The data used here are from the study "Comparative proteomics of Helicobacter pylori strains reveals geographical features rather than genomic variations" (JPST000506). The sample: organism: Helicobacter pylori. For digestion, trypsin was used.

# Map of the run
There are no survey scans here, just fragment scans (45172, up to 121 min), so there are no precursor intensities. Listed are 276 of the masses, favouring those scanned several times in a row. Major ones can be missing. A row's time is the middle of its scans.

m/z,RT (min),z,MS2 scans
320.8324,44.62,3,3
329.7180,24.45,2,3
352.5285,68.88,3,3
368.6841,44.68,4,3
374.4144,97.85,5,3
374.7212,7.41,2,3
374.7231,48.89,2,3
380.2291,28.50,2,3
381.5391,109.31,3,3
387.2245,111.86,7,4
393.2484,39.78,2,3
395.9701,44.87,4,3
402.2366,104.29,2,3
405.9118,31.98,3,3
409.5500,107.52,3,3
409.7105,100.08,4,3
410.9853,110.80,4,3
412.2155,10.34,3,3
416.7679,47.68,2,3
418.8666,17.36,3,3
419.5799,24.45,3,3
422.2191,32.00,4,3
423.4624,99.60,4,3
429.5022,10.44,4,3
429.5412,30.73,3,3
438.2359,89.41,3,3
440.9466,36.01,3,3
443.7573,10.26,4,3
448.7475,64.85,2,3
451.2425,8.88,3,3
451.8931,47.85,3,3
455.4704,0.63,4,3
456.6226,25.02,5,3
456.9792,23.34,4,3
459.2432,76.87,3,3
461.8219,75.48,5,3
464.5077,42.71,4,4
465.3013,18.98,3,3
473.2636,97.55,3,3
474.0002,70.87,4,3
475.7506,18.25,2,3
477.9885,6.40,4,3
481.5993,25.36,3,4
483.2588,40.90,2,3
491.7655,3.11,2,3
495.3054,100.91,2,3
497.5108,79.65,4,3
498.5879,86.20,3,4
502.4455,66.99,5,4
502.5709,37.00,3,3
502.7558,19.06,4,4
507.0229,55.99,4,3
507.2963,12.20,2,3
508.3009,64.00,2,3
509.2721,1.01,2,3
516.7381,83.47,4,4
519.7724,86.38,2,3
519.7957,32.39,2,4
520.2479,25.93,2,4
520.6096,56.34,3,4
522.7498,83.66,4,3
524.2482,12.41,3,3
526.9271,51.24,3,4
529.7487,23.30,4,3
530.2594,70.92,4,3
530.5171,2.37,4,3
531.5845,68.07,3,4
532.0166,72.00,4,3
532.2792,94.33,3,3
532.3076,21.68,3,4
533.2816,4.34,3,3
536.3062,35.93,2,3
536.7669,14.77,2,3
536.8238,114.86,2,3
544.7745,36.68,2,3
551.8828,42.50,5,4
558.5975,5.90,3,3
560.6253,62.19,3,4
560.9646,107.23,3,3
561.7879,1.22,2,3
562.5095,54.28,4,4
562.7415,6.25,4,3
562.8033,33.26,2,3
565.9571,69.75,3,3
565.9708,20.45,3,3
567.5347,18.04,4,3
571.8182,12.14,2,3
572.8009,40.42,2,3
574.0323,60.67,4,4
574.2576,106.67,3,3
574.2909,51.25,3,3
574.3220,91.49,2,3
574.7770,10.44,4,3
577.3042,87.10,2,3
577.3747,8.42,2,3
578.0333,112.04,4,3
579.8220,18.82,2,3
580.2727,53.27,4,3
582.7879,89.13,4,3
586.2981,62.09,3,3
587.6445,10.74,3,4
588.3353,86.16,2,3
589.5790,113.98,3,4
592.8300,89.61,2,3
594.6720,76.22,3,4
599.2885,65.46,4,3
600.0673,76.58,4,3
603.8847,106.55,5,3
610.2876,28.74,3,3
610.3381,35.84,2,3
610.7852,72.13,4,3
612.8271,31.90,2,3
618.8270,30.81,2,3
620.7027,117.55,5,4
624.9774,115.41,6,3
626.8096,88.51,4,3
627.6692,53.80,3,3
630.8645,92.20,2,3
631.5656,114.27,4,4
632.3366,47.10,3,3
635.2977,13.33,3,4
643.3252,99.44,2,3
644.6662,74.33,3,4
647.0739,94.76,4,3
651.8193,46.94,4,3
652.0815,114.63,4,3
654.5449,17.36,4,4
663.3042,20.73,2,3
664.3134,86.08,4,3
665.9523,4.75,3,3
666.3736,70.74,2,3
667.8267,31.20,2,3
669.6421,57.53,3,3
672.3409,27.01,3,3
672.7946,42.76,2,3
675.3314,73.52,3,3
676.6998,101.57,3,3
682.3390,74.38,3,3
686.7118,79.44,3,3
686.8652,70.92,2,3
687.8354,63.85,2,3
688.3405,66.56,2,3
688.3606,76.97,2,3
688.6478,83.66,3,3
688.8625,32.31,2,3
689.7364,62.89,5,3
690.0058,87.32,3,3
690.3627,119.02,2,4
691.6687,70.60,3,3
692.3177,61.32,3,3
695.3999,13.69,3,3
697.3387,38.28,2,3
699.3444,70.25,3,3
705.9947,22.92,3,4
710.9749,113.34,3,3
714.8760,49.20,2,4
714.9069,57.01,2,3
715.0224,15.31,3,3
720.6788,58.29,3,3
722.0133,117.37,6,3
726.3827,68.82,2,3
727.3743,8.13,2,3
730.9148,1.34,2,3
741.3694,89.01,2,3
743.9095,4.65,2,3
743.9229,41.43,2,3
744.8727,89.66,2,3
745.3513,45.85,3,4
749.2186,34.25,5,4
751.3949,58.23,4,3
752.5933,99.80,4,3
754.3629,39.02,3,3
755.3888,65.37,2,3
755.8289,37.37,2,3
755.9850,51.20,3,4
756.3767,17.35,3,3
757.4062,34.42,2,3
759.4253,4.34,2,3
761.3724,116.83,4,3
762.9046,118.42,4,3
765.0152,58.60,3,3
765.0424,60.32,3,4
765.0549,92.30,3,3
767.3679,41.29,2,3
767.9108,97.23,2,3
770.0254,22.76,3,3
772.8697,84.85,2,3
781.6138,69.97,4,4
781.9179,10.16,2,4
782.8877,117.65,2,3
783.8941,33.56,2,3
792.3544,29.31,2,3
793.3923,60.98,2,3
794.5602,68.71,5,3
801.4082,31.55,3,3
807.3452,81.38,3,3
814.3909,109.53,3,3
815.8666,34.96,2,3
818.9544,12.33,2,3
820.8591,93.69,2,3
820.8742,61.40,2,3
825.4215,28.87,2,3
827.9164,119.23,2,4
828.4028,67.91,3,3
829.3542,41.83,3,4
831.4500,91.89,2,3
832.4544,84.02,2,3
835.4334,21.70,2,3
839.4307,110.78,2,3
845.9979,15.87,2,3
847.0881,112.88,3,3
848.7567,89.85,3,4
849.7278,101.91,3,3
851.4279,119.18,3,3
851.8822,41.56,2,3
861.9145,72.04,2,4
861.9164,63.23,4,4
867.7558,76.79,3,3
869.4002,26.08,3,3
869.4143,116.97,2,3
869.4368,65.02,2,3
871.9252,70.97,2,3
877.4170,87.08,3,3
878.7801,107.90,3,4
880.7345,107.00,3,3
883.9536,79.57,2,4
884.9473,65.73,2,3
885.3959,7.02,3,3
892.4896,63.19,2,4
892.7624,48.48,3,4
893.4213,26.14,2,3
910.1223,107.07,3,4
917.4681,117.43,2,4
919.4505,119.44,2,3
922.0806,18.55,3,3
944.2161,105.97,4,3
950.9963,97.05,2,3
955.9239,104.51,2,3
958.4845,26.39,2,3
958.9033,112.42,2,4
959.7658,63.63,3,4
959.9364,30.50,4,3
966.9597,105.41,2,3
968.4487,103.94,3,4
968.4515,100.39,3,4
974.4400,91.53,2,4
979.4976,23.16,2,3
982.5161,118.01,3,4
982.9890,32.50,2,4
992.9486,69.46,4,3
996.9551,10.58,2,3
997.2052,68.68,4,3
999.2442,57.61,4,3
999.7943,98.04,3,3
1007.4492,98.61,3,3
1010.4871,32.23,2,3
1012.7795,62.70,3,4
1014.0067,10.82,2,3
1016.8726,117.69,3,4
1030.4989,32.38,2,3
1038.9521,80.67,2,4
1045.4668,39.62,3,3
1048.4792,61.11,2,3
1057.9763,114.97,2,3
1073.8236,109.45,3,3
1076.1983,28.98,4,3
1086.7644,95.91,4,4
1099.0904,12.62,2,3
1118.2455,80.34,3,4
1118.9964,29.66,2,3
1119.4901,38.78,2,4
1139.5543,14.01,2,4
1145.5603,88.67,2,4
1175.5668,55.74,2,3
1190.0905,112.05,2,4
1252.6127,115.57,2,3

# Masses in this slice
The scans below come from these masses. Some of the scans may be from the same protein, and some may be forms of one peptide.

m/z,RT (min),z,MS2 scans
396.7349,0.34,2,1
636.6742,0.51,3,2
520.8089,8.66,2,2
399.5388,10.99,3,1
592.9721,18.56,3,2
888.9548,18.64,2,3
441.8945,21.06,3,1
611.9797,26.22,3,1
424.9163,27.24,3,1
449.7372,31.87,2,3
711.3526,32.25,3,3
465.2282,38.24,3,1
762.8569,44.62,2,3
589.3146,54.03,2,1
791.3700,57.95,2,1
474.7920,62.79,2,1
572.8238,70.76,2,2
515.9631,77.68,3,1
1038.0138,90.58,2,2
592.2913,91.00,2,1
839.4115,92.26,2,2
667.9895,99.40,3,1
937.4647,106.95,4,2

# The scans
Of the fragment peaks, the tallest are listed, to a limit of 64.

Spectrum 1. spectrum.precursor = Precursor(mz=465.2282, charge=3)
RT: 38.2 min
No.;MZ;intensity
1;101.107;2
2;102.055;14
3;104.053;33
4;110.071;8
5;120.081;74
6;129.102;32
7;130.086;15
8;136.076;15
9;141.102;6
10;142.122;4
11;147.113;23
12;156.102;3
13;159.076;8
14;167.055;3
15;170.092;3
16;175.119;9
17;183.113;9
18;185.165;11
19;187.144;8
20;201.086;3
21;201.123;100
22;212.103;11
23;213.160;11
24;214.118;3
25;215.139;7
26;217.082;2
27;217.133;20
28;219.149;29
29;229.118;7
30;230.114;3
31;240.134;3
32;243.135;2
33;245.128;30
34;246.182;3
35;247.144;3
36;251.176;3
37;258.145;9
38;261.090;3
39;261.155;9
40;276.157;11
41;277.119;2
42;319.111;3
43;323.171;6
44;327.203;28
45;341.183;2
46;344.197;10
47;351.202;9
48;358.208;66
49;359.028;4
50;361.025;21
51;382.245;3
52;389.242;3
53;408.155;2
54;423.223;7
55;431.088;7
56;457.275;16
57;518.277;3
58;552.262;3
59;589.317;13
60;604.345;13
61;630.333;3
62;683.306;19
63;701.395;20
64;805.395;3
Suggested sequence: IVNMMSEAEIEK
P(correct): 0.99
From: a variant or close relative of Cytochrome c-553 (jhp_1148, Q9ZJZ9)
Peak labels: 101.11 = imm K, 102.06 = imm E, 104.05 = imm M, 129.10 = y1-H2O, 130.09 = y1-NH3, 147.11 = y1, 185.17 = a2, 213.16 = b2, 258.15 = y2-H2O, 276.16 = y2, 327.20 = b3, 389.24 = y3, 518.28 = y4, 589.32 = y5, 805.40 = y7

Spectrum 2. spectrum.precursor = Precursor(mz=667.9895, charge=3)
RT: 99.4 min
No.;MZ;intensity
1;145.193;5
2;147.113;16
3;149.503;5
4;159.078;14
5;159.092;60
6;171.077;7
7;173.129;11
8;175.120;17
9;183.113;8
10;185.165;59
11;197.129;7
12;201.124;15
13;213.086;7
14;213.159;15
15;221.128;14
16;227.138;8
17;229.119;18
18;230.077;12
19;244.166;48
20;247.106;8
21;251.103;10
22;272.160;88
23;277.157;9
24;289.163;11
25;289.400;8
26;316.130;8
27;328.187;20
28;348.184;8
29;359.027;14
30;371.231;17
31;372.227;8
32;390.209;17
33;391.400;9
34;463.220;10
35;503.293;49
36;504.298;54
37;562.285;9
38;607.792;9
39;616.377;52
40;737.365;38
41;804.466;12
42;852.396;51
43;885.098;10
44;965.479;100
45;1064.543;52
Suggested sequence: unassigned
Several fragments fit a peptide of similar m/z: SAIVIDAGMSFPK (2+), giving 147.11 = y1, 159.08 = b2, 244.17 = y2, 272.16 = b3, 371.23 = b4, 737.37 = y7, 852.40 = y8, 965.48 = y9, 1064.54 = y10

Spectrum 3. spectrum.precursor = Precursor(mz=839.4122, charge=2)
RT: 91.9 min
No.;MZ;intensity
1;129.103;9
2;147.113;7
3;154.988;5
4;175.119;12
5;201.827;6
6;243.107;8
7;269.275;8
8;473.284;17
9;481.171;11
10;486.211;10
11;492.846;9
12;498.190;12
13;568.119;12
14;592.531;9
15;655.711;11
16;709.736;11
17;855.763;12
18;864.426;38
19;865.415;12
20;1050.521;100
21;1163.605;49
Suggested sequence: TGNNQISVFEDLNAR
P(correct): 0.90
From: NADH-quinone oxidoreductase subunit M (BB468_02895, A0AB36S0V7)
Peak labels: 175.12 = y1, 243.11 = NQ internal, 473.28 = y4, 498.19 = b5-NH3, 864.43 = y7, 1050.52 = y9, 1163.61 = y10

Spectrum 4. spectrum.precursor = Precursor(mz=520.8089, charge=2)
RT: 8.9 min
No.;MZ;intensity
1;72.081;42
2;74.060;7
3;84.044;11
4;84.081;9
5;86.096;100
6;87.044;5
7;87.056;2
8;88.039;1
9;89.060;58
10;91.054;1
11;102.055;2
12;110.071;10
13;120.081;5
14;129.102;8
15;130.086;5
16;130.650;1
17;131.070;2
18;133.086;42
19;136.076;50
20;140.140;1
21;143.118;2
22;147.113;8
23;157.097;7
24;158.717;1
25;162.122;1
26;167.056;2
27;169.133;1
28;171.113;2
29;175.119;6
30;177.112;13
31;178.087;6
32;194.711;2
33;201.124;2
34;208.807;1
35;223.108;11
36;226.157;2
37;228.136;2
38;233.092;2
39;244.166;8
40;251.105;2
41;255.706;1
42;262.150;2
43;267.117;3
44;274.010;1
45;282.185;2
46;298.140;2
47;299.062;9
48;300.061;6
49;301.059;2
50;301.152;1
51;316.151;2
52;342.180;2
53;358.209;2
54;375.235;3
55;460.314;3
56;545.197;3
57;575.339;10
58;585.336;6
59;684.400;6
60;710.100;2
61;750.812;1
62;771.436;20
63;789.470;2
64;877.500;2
Suggested sequence: VGISVNLNPK
P(correct): 0.99
From: Flagellar hook protein FlgE (HGK51_04410, A0ABD7CCG7)
Peak labels: 72.08 = imm V, 84.08 = imm K-NH3, 86.10 = imm L/I, 87.06 = imm N, 129.10 = a2, 130.09 = y1-NH3, 147.11 = y1, 157.10 = b2, 226.16 = y2-H2O, 244.17 = y2, 301.15 = SVN internal, 342.18 = NLN internal, 358.21 = y3, 585.34 = y5, 684.40 = y6, 771.44 = y7

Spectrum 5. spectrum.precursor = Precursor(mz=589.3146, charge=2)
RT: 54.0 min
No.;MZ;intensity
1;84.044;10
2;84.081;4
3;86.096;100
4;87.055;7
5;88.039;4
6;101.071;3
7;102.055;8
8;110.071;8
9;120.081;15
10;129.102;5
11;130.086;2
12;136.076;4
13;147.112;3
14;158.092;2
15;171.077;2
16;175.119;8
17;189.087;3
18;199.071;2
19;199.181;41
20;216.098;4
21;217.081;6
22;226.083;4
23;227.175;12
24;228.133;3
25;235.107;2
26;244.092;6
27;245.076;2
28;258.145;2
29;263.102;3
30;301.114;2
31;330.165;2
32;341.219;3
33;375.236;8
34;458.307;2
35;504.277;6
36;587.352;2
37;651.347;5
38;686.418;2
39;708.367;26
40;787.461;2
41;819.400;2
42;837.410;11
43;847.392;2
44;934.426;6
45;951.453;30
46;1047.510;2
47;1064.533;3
Suggested sequence: LLNEGFESLR
P(correct): 0.99
From: Probable transcriptional regulatory protein EC547_03615 (EC547_03615, A0AB37V0L6)
Peak labels: 84.04 = imm E-H2O, 86.10 = imm L/I, 87.06 = imm N, 102.06 = imm E, 120.08 = imm F, 158.09 = y1-NH3, 175.12 = y1, 189.09 = ES-CO internal, 199.07 = ES-H2O internal, 199.18 = a2, 216.10 = NE-CO internal, 217.08 = ES internal, 226.08 = NE-H2O internal, 227.18 = b2, 228.13 = LN internal, 244.09 = NE internal, 301.11 = NEG internal, 330.17 = ESL internal, 341.22 = b3, 375.24 = y3, 504.28 = y4, 651.35 = y5, 708.37 = y6, 819.40 = y7-H2O, 837.41 = y7, 934.43 = y8-NH3, 951.45 = y8, 1047.51 = y9-NH3, 1064.53 = y9

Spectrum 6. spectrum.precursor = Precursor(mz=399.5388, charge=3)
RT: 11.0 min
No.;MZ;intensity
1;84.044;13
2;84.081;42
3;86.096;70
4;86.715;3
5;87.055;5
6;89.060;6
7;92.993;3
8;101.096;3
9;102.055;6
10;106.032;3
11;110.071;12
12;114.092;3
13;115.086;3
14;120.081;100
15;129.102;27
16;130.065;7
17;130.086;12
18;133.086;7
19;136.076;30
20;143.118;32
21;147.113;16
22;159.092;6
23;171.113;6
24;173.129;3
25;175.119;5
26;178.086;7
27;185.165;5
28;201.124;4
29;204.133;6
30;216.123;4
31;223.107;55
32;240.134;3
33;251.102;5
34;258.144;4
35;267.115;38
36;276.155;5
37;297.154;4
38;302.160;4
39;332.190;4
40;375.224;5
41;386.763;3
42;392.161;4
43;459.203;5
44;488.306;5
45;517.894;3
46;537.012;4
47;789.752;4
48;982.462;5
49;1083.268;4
Suggested sequence: unidentified

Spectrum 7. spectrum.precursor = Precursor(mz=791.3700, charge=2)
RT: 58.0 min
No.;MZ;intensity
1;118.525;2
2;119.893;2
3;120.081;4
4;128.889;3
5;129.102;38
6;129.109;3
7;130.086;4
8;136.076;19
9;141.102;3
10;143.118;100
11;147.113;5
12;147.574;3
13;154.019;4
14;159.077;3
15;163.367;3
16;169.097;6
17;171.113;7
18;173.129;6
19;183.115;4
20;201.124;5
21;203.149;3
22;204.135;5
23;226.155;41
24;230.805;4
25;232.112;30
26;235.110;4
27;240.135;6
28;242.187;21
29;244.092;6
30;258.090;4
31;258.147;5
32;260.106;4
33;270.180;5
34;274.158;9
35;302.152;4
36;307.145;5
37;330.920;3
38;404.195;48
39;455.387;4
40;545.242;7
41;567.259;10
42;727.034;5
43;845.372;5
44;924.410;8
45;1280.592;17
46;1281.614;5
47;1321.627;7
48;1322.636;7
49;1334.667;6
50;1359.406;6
Suggested sequence: (+57.02)-IMNEIEVEYPC(+57.02)K
P(correct): 0.85
From: Biotin carboxyl carrier protein of acetyl-CoA carboxylase (accB, A0A4Y4XBF6)
Peak labels: 129.10 = y1-H2O, 130.09 = y1-NH3, 136.08 = imm Y, 143.12 = a1, 147.11 = y1, 171.11 = b1, 244.09 = NE internal, 258.09 = PC(+57.02) internal, 274.16 = a2, 302.15 = b2, 307.15 = y2, 404.20 = y3, 545.24 = b4, 567.26 = y4, 924.41 = y7, 1280.59 = y10

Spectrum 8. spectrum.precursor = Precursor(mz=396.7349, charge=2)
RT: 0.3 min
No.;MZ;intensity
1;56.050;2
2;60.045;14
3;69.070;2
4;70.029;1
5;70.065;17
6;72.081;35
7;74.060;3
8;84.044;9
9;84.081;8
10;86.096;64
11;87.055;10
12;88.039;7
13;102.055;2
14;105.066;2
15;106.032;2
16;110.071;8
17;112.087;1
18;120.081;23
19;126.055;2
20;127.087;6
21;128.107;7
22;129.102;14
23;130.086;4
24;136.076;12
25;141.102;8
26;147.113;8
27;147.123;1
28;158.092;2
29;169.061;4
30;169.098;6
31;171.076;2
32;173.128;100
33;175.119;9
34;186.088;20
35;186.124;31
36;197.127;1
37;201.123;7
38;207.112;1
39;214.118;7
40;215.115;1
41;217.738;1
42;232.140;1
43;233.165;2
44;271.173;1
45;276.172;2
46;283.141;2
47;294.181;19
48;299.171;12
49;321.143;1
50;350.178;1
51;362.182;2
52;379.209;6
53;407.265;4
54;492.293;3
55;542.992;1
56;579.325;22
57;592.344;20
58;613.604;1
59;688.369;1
Suggested sequence: SIGQIFK
P(correct): 0.90
From: Cag pathogenicity island protein (BB406_05465, A0AAE5NYE0)
Peak labels: 60.05 = a1, 84.04 = imm Q-NH3, 84.08 = imm K-NH3, 86.10 = imm L/I, 120.08 = imm F, 129.10 = y1-H2O, 130.09 = y1-NH3, 147.11 = y1, 158.09 = GQ-CO internal, 173.13 = a2, 186.09 = GQ internal, 201.12 = b2, 276.17 = y2-H2O, 294.18 = y2, 299.17 = IGQ internal, 407.27 = y3, 592.34 = y5

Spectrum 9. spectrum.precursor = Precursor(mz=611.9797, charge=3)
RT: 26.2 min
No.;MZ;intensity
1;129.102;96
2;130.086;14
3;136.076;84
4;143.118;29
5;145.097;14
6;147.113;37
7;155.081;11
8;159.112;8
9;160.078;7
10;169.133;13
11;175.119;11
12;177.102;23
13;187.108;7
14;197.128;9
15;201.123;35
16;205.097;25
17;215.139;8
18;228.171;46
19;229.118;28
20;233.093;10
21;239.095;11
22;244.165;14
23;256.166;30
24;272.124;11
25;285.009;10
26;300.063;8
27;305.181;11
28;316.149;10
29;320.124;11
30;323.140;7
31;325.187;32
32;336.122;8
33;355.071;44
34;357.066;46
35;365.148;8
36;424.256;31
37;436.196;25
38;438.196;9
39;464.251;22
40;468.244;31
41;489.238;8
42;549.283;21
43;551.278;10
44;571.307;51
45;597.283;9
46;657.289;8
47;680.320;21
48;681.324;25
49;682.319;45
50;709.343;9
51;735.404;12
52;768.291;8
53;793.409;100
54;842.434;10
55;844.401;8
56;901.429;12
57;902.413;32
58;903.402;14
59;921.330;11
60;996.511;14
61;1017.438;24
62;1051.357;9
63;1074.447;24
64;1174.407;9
Suggested sequence: (+57.02)-VVSVEVGDAQPVEYGTK
P(correct): 0.75
From: Biotin carboxyl carrier protein of acetyl-CoA carboxylase (accB, A0A4Y4XBF6), if the peptide is right
Peak labels: 129.10 = a1, 130.09 = y1-NH3, 136.08 = imm Y, 147.11 = y1, 159.11 = VS-CO internal, 169.13 = PV-CO internal, 187.11 = VS internal, 197.13 = PV internal, 201.12 = VE-CO internal, 228.17 = a2, 229.12 = VE internal, 256.17 = b2, 272.12 = VGD internal, 305.18 = y3, 316.15 = SVE internal, 325.19 = b3-H2O, 424.26 = b4-H2O, 468.24 = y4, 571.31 = b5, 597.28 = y5, 793.41 = y7

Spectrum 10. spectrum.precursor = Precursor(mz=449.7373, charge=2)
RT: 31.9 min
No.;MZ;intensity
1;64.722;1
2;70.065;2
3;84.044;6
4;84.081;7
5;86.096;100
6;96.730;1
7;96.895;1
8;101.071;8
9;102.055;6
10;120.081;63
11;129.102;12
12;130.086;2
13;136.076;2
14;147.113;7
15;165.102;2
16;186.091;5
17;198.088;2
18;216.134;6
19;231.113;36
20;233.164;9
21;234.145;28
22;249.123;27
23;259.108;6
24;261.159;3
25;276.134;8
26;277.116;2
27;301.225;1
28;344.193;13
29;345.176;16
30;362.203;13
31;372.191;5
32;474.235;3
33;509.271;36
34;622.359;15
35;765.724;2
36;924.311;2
Suggested sequence: EFLFQSK
P(correct): 0.99
From: Uncharacterized protein (EC518_01880, A0A438XZ87)
Peak labels: 84.04 = imm E-H2O, 84.08 = imm K-NH3, 86.10 = imm L/I, 101.07 = imm Q, 102.06 = a1, 120.08 = imm F, 129.10 = y1-H2O, 130.09 = y1-NH3, 147.11 = y1, 216.13 = y2-H2O, 233.16 = FL-CO internal, 234.15 = y2, 249.12 = a2, 259.11 = b2-H2O, 261.16 = FL internal, 276.13 = FQ internal, 277.12 = b2, 344.19 = y3-H2O, 345.18 = y3-NH3, 362.20 = y3, 372.19 = b3-H2O, 509.27 = y4, 622.36 = y5

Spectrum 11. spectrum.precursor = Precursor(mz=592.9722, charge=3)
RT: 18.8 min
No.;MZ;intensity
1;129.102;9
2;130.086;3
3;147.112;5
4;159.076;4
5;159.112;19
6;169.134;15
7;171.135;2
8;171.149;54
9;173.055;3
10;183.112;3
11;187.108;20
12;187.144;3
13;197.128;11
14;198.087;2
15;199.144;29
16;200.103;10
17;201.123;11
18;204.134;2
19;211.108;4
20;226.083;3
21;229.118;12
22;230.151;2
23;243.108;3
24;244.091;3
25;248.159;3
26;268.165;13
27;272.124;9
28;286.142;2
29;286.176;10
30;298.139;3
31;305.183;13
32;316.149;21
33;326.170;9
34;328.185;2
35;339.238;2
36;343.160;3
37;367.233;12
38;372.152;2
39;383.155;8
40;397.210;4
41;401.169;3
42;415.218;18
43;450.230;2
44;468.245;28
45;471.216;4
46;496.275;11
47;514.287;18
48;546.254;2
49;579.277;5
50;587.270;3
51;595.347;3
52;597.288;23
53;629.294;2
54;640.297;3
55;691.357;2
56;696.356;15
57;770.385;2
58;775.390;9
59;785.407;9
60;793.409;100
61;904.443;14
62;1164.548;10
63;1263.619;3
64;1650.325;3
Suggested sequence: VVSVEVGDAQPVEYGTK
P(correct): 0.99
From: Biotin carboxyl carrier protein of acetyl-CoA carboxylase (accB, A0A4Y4XBF6)
Peak labels: 129.10 = y1-H2O, 130.09 = y1-NH3, 147.11 = y1, 159.08 = GT internal, 159.11 = VS-CO internal, 169.13 = PV-CO internal, 171.15 = a2, 173.06 = GD internal, 187.11 = VS internal, 197.13 = PV internal, 199.14 = b2, 200.10 = AQ internal, 201.12 = VE-CO internal, 211.11 = VE-H2O internal, 229.12 = VE internal, 230.15 = y2-H2O, 244.09 = GDA internal, 248.16 = y2, 268.17 = b3-H2O, 272.12 = VGD internal, 286.18 = b3, 298.14 = SVE-H2O internal, 305.18 = y3, 316.15 = SVE internal, 326.17 = PVE internal, 328.19 = VEV internal, 343.16 = VGDA internal, 367.23 = b4-H2O, 372.15 = GDAQ internal, 397.21 = y7++, 401.17 = EVGD internal, 415.22 = VSVE internal, 450.23 = y4-H2O, 468.25 = y4, 496.28 = b5-H2O, 514.29 = b5, 546.25 = PVEYG internal, 579.28 = y5-H2O, 595.35 = b6-H2O, 597.29 = y5, 696.36 = y6, 775.39 = y7-H2O, 785.41 = b8, 793.41 = y7, 904.44 = y8-NH3, 1164.55 = y11, 1263.62 = y12

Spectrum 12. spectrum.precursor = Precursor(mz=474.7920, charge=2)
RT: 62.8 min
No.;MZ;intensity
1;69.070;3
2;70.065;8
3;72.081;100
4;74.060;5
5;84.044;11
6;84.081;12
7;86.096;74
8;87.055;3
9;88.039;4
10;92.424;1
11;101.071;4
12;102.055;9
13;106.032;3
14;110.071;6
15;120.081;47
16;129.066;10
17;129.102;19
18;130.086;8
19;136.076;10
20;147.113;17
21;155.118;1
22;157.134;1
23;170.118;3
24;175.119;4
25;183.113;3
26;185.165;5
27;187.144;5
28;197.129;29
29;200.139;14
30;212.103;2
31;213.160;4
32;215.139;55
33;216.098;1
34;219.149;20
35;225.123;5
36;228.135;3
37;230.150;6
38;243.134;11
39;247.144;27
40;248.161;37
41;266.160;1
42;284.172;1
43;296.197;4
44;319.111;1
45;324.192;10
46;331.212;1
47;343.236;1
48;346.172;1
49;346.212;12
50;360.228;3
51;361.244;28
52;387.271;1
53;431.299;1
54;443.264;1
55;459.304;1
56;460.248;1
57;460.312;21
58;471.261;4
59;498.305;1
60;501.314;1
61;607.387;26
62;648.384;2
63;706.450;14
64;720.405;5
Suggested sequence: EIVFVITK
P(correct): 0.98
From: a variant or close relative of Uncharacterized protein (EC518_01880, A0A438XZ87)
Peak labels: 72.08 = imm V, 74.06 = imm T, 84.04 = imm E-H2O, 84.08 = imm K-NH3, 86.10 = imm L/I, 102.06 = a1, 120.08 = imm F, 129.10 = y1-H2O, 130.09 = y1-NH3, 147.11 = y1, 185.17 = IV-CO internal, 213.16 = IV internal, 215.14 = a2, 219.15 = VF-CO internal, 225.12 = b2-H2O, 230.15 = y2-H2O, 243.13 = b2, 247.14 = VF internal, 248.16 = y2, 324.19 = b3-H2O, 343.24 = y3-H2O, 346.21 = VFV internal, 360.23 = IVF internal, 361.24 = y3, 460.31 = y4, 471.26 = b4-H2O, 607.39 = y5, 706.45 = y6

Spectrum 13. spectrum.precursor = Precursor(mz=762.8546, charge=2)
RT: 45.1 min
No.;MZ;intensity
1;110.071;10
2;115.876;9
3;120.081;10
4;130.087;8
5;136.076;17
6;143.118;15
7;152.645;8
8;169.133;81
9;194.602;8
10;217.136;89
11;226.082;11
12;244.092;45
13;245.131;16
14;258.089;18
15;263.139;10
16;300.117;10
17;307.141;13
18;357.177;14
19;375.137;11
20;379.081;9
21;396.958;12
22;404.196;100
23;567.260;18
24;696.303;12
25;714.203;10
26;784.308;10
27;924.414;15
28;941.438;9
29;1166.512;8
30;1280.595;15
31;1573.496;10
Compared with scan 7, this peptide measures about 57.03 Da lighter. The peaks in common include scan 7's y2, y3, y4 and y7.
Suggested sequence: IMNEIEVEYPC(+57.02)K
P(correct): 0.99
From: Biotin carboxyl carrier protein of acetyl-CoA carboxylase (accB, A0A4Y4XBF6)
Peak labels: 130.09 = y1-NH3, 136.08 = imm Y, 217.14 = a2, 226.08 = NE-H2O internal, 244.09 = NE internal, 245.13 = b2, 258.09 = PC(+57.02) internal, 307.14 = y2, 357.18 = NEI internal, 404.20 = y3, 567.26 = y4, 696.30 = y5, 924.41 = y7

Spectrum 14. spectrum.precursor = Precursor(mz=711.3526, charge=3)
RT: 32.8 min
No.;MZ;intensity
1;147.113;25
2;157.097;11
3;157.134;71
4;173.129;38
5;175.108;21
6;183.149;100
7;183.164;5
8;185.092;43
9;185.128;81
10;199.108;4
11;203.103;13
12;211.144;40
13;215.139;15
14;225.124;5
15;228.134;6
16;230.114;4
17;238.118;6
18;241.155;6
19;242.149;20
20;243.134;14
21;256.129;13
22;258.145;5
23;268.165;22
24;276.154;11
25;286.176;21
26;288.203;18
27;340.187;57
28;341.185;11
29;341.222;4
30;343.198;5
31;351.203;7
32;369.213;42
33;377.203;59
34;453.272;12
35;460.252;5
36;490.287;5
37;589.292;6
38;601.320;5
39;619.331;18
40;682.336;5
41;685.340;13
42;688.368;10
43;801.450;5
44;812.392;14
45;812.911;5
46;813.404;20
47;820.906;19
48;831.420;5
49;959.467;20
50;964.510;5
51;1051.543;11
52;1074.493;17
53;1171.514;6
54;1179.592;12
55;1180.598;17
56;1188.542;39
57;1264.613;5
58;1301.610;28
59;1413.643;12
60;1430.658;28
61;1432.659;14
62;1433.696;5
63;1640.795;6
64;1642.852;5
Suggested sequence: IATTPIELNDEQM(+57.02)ELTEK
P(correct): 0.15
Other candidates: IATTPIELNDE(+57.02)QMELTEK [0.05]; IATTPIE(+57.02)LNDEQMELTEK [0.05]; IATTPIELND(+57.02)EQMELTEK [0.05]
The fragments leave the site open.
From: Probable transcriptional regulatory protein EC547_03615 (EC547_03615, A0AB37V0L6) (or a close relative), if the peptide is right
Peak labels for the first candidate: 147.11 = y1, 157.13 = a2, 185.13 = b2, 258.15 = y2-H2O, 268.17 = b3-H2O, 276.15 = y2, 286.18 = b3, 340.19 = PIE internal, 369.21 = b4-H2O, 377.20 = y3, 453.27 = PIEL internal, 490.29 = y4, 601.32 = y5-H2O, 619.33 = y5, 682.34 = PIELND internal, 1179.59 = b11-H2O, 1180.60 = b11-H2O 13C

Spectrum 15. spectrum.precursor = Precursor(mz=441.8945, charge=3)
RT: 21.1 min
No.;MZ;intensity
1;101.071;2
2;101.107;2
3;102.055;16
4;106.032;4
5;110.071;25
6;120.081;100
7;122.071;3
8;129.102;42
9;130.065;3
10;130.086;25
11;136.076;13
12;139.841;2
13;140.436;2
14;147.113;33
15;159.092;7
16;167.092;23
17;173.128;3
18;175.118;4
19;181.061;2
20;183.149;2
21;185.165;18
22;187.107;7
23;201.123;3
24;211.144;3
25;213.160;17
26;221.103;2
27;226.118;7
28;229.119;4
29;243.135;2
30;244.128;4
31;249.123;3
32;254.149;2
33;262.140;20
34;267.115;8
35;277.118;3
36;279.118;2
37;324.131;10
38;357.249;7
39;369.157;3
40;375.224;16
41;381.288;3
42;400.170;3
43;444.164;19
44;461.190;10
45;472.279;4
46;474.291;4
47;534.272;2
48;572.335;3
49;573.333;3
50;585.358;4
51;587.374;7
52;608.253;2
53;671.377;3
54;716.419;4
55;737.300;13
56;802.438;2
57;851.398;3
Suggested sequence: (+57.02)-HEHFELVLDK
P(correct): 0.30
Other candidates: H(+57.02)EHFELVLDK [0.30]; HE(+57.02)HFELVLDK [0.10]; HEH(+57.02)FELVLDK [0.05]
The fragments leave the site open.
From: Biotin carboxyl carrier protein of acetyl-CoA carboxylase (accB, A0A4Y4XBF6), if the peptide is right
Peak labels for the first candidate: 101.11 = imm K, 102.06 = imm E, 110.07 = imm H, 120.08 = imm F, 129.10 = y1-H2O, 130.09 = y1-NH3, 147.11 = y1, 167.09 = a1, 185.17 = LV-CO internal, 201.12 = LD-CO internal, 213.16 = LV internal, 229.12 = LD internal, 243.14 = EL internal, 244.13 = y2-H2O, 249.12 = FE-CO internal, 262.14 = y2, 277.12 = FE internal, 324.13 = b2, 369.16 = b5++, 375.22 = y3, 461.19 = b3, 474.29 = y4, 587.37 = y5, 608.25 = b4, 716.42 = y6, 737.30 = b5

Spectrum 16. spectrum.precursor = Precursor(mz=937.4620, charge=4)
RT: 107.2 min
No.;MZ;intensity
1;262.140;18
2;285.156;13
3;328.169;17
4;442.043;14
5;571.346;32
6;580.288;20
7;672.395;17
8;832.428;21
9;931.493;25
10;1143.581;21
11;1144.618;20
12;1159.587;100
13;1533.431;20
Suggested sequence: N(+0.98)ALNPAHSQAPIM(+15.99)VEASMPSVQTPVPMVC(+57.02)TPIVDK
P(correct): 0.35
Other candidates: NALN(+0.98)PAHSQAPIM(+15.99)VEASMPSVQTPVPMVC(+57.02)TPIVDK [0.15]
From: a variant or close relative of Biotin carboxyl carrier protein of acetyl-CoA carboxylase (accB, A0A4Y4XBF6), if the peptide is right
Peak labels for the first candidate: 262.14 = y2, 328.17 = VPM internal, 571.35 = y5, 672.40 = y6, 832.43 = y7, 931.49 = y8, 1159.59 = y10

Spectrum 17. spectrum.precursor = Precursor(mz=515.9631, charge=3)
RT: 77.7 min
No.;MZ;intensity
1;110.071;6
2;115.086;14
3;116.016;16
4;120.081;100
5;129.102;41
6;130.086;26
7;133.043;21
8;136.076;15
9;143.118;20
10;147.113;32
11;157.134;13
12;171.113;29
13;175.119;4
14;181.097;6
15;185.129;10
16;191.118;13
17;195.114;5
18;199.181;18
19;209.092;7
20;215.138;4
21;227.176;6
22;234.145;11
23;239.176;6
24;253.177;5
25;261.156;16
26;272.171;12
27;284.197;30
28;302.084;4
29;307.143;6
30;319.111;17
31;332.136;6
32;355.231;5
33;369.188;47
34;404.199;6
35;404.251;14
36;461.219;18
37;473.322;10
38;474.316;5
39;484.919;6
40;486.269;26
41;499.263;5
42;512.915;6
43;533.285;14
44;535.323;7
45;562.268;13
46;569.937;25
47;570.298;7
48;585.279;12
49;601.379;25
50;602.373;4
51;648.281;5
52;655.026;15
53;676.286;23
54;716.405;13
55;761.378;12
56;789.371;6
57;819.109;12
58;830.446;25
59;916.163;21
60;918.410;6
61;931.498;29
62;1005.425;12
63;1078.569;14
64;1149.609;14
Suggested sequence: IGILAFTNDQGLRK
P(correct): 0.99
From: Flagellar hook protein FlgE (HGK51_04410, A0ABD7CCG7)
Peak labels: 120.08 = imm F, 129.10 = y1-H2O, 130.09 = y1-NH3, 143.12 = a2, 147.11 = y1, 171.11 = b2, 284.20 = b3, 473.32 = y4, 601.38 = y5, 716.41 = y6, 830.45 = y7, 931.50 = y8, 1078.57 = y9, 1149.61 = y10

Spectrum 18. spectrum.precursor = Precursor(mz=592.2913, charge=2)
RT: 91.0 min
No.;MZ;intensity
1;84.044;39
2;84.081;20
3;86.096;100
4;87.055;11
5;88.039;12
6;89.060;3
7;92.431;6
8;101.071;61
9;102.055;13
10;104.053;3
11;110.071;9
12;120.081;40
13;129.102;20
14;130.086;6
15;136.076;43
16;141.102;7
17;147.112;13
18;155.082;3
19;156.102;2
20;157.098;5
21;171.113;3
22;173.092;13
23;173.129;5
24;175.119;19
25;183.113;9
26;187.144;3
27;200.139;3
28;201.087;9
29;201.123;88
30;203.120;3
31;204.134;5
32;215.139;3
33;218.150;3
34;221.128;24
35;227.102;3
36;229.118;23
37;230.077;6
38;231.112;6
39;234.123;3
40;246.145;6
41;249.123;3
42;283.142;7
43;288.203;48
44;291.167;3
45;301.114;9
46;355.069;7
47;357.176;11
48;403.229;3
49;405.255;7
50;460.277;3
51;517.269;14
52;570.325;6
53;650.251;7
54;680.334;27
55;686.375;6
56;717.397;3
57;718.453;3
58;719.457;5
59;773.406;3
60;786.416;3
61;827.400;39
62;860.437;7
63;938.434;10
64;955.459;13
Suggested sequence: DLQFYNDLR
P(correct): 0.99
From: Cag pathogenicity island protein (BB406_05465, A0AAE5NYE0)
Peak labels: 84.04 = imm Q-NH3, 86.10 = imm L/I, 87.06 = imm N, 88.04 = a1, 101.07 = imm Q, 120.08 = imm F, 136.08 = imm Y, 175.12 = y1, 201.12 = a2, 229.12 = b2, 230.08 = ND internal, 288.20 = y2, 357.18 = b3, 403.23 = y3, 517.27 = y4, 680.33 = y5, 827.40 = y6, 938.43 = y7-NH3, 955.46 = y7

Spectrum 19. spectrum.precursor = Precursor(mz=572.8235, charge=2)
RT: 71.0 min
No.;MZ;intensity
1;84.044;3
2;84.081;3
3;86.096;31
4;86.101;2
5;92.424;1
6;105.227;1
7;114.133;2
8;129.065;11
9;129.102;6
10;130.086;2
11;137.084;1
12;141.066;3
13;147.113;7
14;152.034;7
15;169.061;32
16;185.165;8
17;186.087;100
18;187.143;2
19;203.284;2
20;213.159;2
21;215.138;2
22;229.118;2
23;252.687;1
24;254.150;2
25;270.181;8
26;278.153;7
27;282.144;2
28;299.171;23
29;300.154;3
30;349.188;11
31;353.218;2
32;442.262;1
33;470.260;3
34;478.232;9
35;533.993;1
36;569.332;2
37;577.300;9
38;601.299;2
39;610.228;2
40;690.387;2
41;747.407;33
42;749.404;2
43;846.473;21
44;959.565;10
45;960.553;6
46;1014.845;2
Suggested sequence: GQIVGIVEAMK
P(correct): 0.99
From: Biotin carboxyl carrier protein of acetyl-CoA carboxylase (accB, A0A4Y4XBF6)
Peak labels: 84.04 = imm E-H2O, 84.08 = imm K-NH3, 86.10 = imm L/I, 129.10 = y1-H2O, 130.09 = y1-NH3, 147.11 = y1, 169.06 = b2-NH3, 185.17 = IV-CO internal, 186.09 = b2, 213.16 = IV internal, 229.12 = VE internal, 270.18 = IVG internal, 278.15 = y2, 282.14 = b3-NH3, 299.17 = b3, 300.15 = VEA internal, 349.19 = y3, 478.23 = y4, 577.30 = y5, 690.39 = y6, 747.41 = y7, 846.47 = y8, 959.57 = y9

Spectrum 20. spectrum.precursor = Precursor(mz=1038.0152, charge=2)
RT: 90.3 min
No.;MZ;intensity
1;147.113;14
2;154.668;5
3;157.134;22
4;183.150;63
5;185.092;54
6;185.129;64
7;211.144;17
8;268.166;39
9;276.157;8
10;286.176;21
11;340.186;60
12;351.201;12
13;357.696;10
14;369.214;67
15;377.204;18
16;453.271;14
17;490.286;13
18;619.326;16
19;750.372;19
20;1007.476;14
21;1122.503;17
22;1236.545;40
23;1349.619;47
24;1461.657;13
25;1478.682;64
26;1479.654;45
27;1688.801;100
Suggested sequence: IATTPIELNDEQMELTEK
P(correct): 0.99
From: Probable transcriptional regulatory protein EC547_03615 (EC547_03615, A0AB37V0L6) (or a close relative)
Peak labels: 147.11 = y1, 157.13 = a2, 183.15 = PI-CO internal, 185.13 = b2, 211.14 = PI internal, 268.17 = b3-H2O, 276.16 = y2, 286.18 = b3, 340.19 = PIE internal, 369.21 = b4-H2O, 377.20 = y3, 453.27 = PIEL internal, 490.29 = y4, 619.33 = y5, 750.37 = y6, 1007.48 = y8, 1122.50 = y9, 1236.55 = y10, 1349.62 = y11, 1461.66 = y12-NH3, 1478.68 = y12, 1688.80 = y14

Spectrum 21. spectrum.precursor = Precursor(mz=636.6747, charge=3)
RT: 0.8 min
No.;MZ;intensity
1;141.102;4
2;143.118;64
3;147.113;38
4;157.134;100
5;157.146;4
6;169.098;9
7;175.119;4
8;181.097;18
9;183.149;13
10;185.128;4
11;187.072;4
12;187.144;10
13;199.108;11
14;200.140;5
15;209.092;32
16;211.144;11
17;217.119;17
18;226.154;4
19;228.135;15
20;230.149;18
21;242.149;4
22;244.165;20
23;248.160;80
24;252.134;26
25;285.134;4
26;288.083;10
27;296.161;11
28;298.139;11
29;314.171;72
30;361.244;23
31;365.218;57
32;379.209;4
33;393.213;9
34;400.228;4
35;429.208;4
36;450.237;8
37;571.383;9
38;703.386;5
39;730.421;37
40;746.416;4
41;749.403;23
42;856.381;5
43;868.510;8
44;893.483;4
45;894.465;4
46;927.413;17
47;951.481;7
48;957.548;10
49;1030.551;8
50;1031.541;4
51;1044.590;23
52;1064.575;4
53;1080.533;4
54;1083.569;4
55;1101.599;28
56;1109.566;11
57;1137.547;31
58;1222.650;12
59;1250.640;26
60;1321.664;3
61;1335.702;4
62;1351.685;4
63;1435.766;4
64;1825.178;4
Suggested sequence: no peptide assigned

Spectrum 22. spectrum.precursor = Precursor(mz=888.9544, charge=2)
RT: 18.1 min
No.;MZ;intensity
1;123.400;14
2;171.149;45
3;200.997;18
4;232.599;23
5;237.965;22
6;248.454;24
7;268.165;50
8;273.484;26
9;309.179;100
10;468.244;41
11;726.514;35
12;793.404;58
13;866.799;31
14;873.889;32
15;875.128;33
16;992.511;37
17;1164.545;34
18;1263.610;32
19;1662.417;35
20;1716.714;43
Same neutral mass as scan 11, in a different charge state. Recurring here: that scan's y4, y7, y11 and y12.
Suggested sequence: VVSVEVGDAQPVEYGTK
P(correct): 0.90
From: Biotin carboxyl carrier protein of acetyl-CoA carboxylase (accB, A0A4Y4XBF6)
Peak labels: 171.15 = a2, 268.17 = b3-H2O, 468.24 = y4, 793.40 = y7, 992.51 = y9, 1164.55 = y11, 1263.61 = y12

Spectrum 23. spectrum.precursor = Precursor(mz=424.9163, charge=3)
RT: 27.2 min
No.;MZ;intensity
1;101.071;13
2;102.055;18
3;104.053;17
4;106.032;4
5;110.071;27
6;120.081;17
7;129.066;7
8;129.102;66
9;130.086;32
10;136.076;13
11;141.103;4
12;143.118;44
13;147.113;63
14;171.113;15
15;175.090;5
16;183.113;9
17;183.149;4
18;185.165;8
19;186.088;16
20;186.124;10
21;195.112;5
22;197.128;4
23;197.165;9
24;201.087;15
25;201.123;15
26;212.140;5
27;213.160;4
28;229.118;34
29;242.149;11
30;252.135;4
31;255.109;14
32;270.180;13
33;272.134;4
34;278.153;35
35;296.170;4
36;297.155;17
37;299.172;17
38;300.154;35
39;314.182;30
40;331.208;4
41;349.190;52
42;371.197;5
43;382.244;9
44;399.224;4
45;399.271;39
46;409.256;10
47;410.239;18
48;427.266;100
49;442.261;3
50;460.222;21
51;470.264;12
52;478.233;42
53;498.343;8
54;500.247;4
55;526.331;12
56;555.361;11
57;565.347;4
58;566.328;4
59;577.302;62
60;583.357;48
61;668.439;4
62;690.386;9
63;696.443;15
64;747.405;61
Relative to scan 19, the neutral mass is about 128.09 Da heavier. Recurring here: that scan's y1, y2, y3, y4, y5, y6 and y7. Moved by the same mass: scan 19's b2 to 314.18 (b3 here), b3 to 427.27 (b4 here).
Suggested sequence: KGQIVGIVEAMK
P(correct): 0.99
From: Biotin carboxyl carrier protein of acetyl-CoA carboxylase (accB, A0A4Y4XBF6)
Peak labels: 101.07 = imm Q, 102.06 = imm E, 104.05 = imm M, 129.10 = y1-H2O, 130.09 = y1-NH3, 143.12 = GI-CO internal, 147.11 = y1, 171.11 = GI internal, 185.17 = IV-CO internal, 186.09 = GQ internal, 186.12 = b2, 201.09 = EA internal, 201.12 = VE-CO internal, 213.16 = IV internal, 229.12 = VE internal, 242.15 = QI internal, 270.18 = IVG internal, 278.15 = y2, 296.17 = b3-H2O, 297.16 = b3-NH3, 299.17 = GQI internal, 300.15 = VEA internal, 314.18 = b3, 349.19 = y3, 399.22 = GIVE internal, 399.27 = a4, 409.26 = b4-H2O, 410.24 = b4-NH3, 427.27 = b4, 460.22 = y4-H2O, 478.23 = y4, 498.34 = a5, 526.33 = b5, 555.36 = a6, 565.35 = b6-H2O, 566.33 = b6-NH3, 577.30 = y5, 583.36 = b6, 690.39 = y6, 696.44 = b7, 747.41 = y7

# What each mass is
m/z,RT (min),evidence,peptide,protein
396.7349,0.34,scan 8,SIGQIFK,Cag pathogenicity island protein (A0AAE5NYE0)
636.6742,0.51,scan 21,unassigned,-
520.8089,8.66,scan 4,VGISVNLNPK,Flagellar hook protein FlgE (A0ABD7CCG7)
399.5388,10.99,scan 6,unassigned,-
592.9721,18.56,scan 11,VVSVEVGDAQPVEYGTK,accB
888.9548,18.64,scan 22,VVSVEVGDAQPVEYGTK,accB
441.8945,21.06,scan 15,(+57.02)-HEHFELVLDK (only a guess),"accB, if the peptide is right"
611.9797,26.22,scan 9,(+57.02)-VVSVEVGDAQPVEYGTK (uncertain),"accB, if the peptide is right"
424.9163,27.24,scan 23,KGQIVGIVEAMK,accB
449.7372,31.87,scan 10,EFLFQSK,Uncharacterized protein (A0A438XZ87)
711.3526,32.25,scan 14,IATTPIELNDEQM(+57.02)ELTEK (only a guess),"Probable transcriptional regulatory protein EC547_03615 (A0AB37V0L6) (or a close relative), if the peptide is right"
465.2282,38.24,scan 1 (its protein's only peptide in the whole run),IVNMMSEAEIEK,a variant or close relative of jhp_1148 (rests on one peptide)
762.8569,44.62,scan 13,IMNEIEVEYPC(+57.02)K,accB
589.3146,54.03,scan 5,LLNEGFESLR,Probable transcriptional regulatory protein EC547_03615 (A0AB37V0L6)
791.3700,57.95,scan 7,(+57.02)-IMNEIEVEYPC(+57.02)K,accB
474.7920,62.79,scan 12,EIVFVITK,a variant or close relative of Uncharacterized protein (A0A438XZ87)
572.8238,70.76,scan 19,GQIVGIVEAMK,accB
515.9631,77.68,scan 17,IGILAFTNDQGLRK,Flagellar hook protein FlgE (A0ABD7CCG7)
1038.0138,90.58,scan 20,IATTPIELNDEQMELTEK,Probable transcriptional regulatory protein EC547_03615 (A0AB37V0L6) (or a close relative)
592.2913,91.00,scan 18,DLQFYNDLR,Cag pathogenicity island protein (A0AAE5NYE0)
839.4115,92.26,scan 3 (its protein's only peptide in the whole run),TGNNQISVFEDLNAR,NADH-quinone oxidoreductase subunit M (A0AB36S0V7) (rests on one peptide)
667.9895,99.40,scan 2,unassigned,-
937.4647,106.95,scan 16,N(+0.98)ALNPAHSQAPIM(+15.99)VEASMPSVQTPVPMVC(+57.02)TPIVDK (only a guess),"a variant or close relative of accB, if the peptide is right"

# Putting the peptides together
- Scans 4 and 17: 2 peptides of Flagellar hook protein FlgE (HGK51_04410, A0ABD7CCG7). These scans cover residues 193-202 and 505-518 of its 605 residues.
- Scans 5 and 20: 2 peptides of Probable transcriptional regulatory protein EC547_03615 (EC547_03615, A0AB37V0L6). These scans cover residues 184-193 and 204-221 of its 240 residues. 1 of the peptides could also come from a close relative. Scan 14 may belong here too.
- Scans 7, 11, 13, 19, 22 and 23: 4 peptides of Biotin carboxyl carrier protein of acetyl-CoA carboxylase (accB, A0A4Y4XBF6). These scans cover residues 114-154 of its 161 residues. Scans 9, 15 and 16 may belong here too.
- Scans 8 and 18: 2 peptides of Cag pathogenicity island protein (BB406_05465, A0AAE5NYE0). These scans cover residues 5-11 and 60-68 of its 75 residues.
- Scans 10 and 12: 2 peptides of Uncharacterized protein (EC518_01880, A0A438XZ87) or of its close relatives.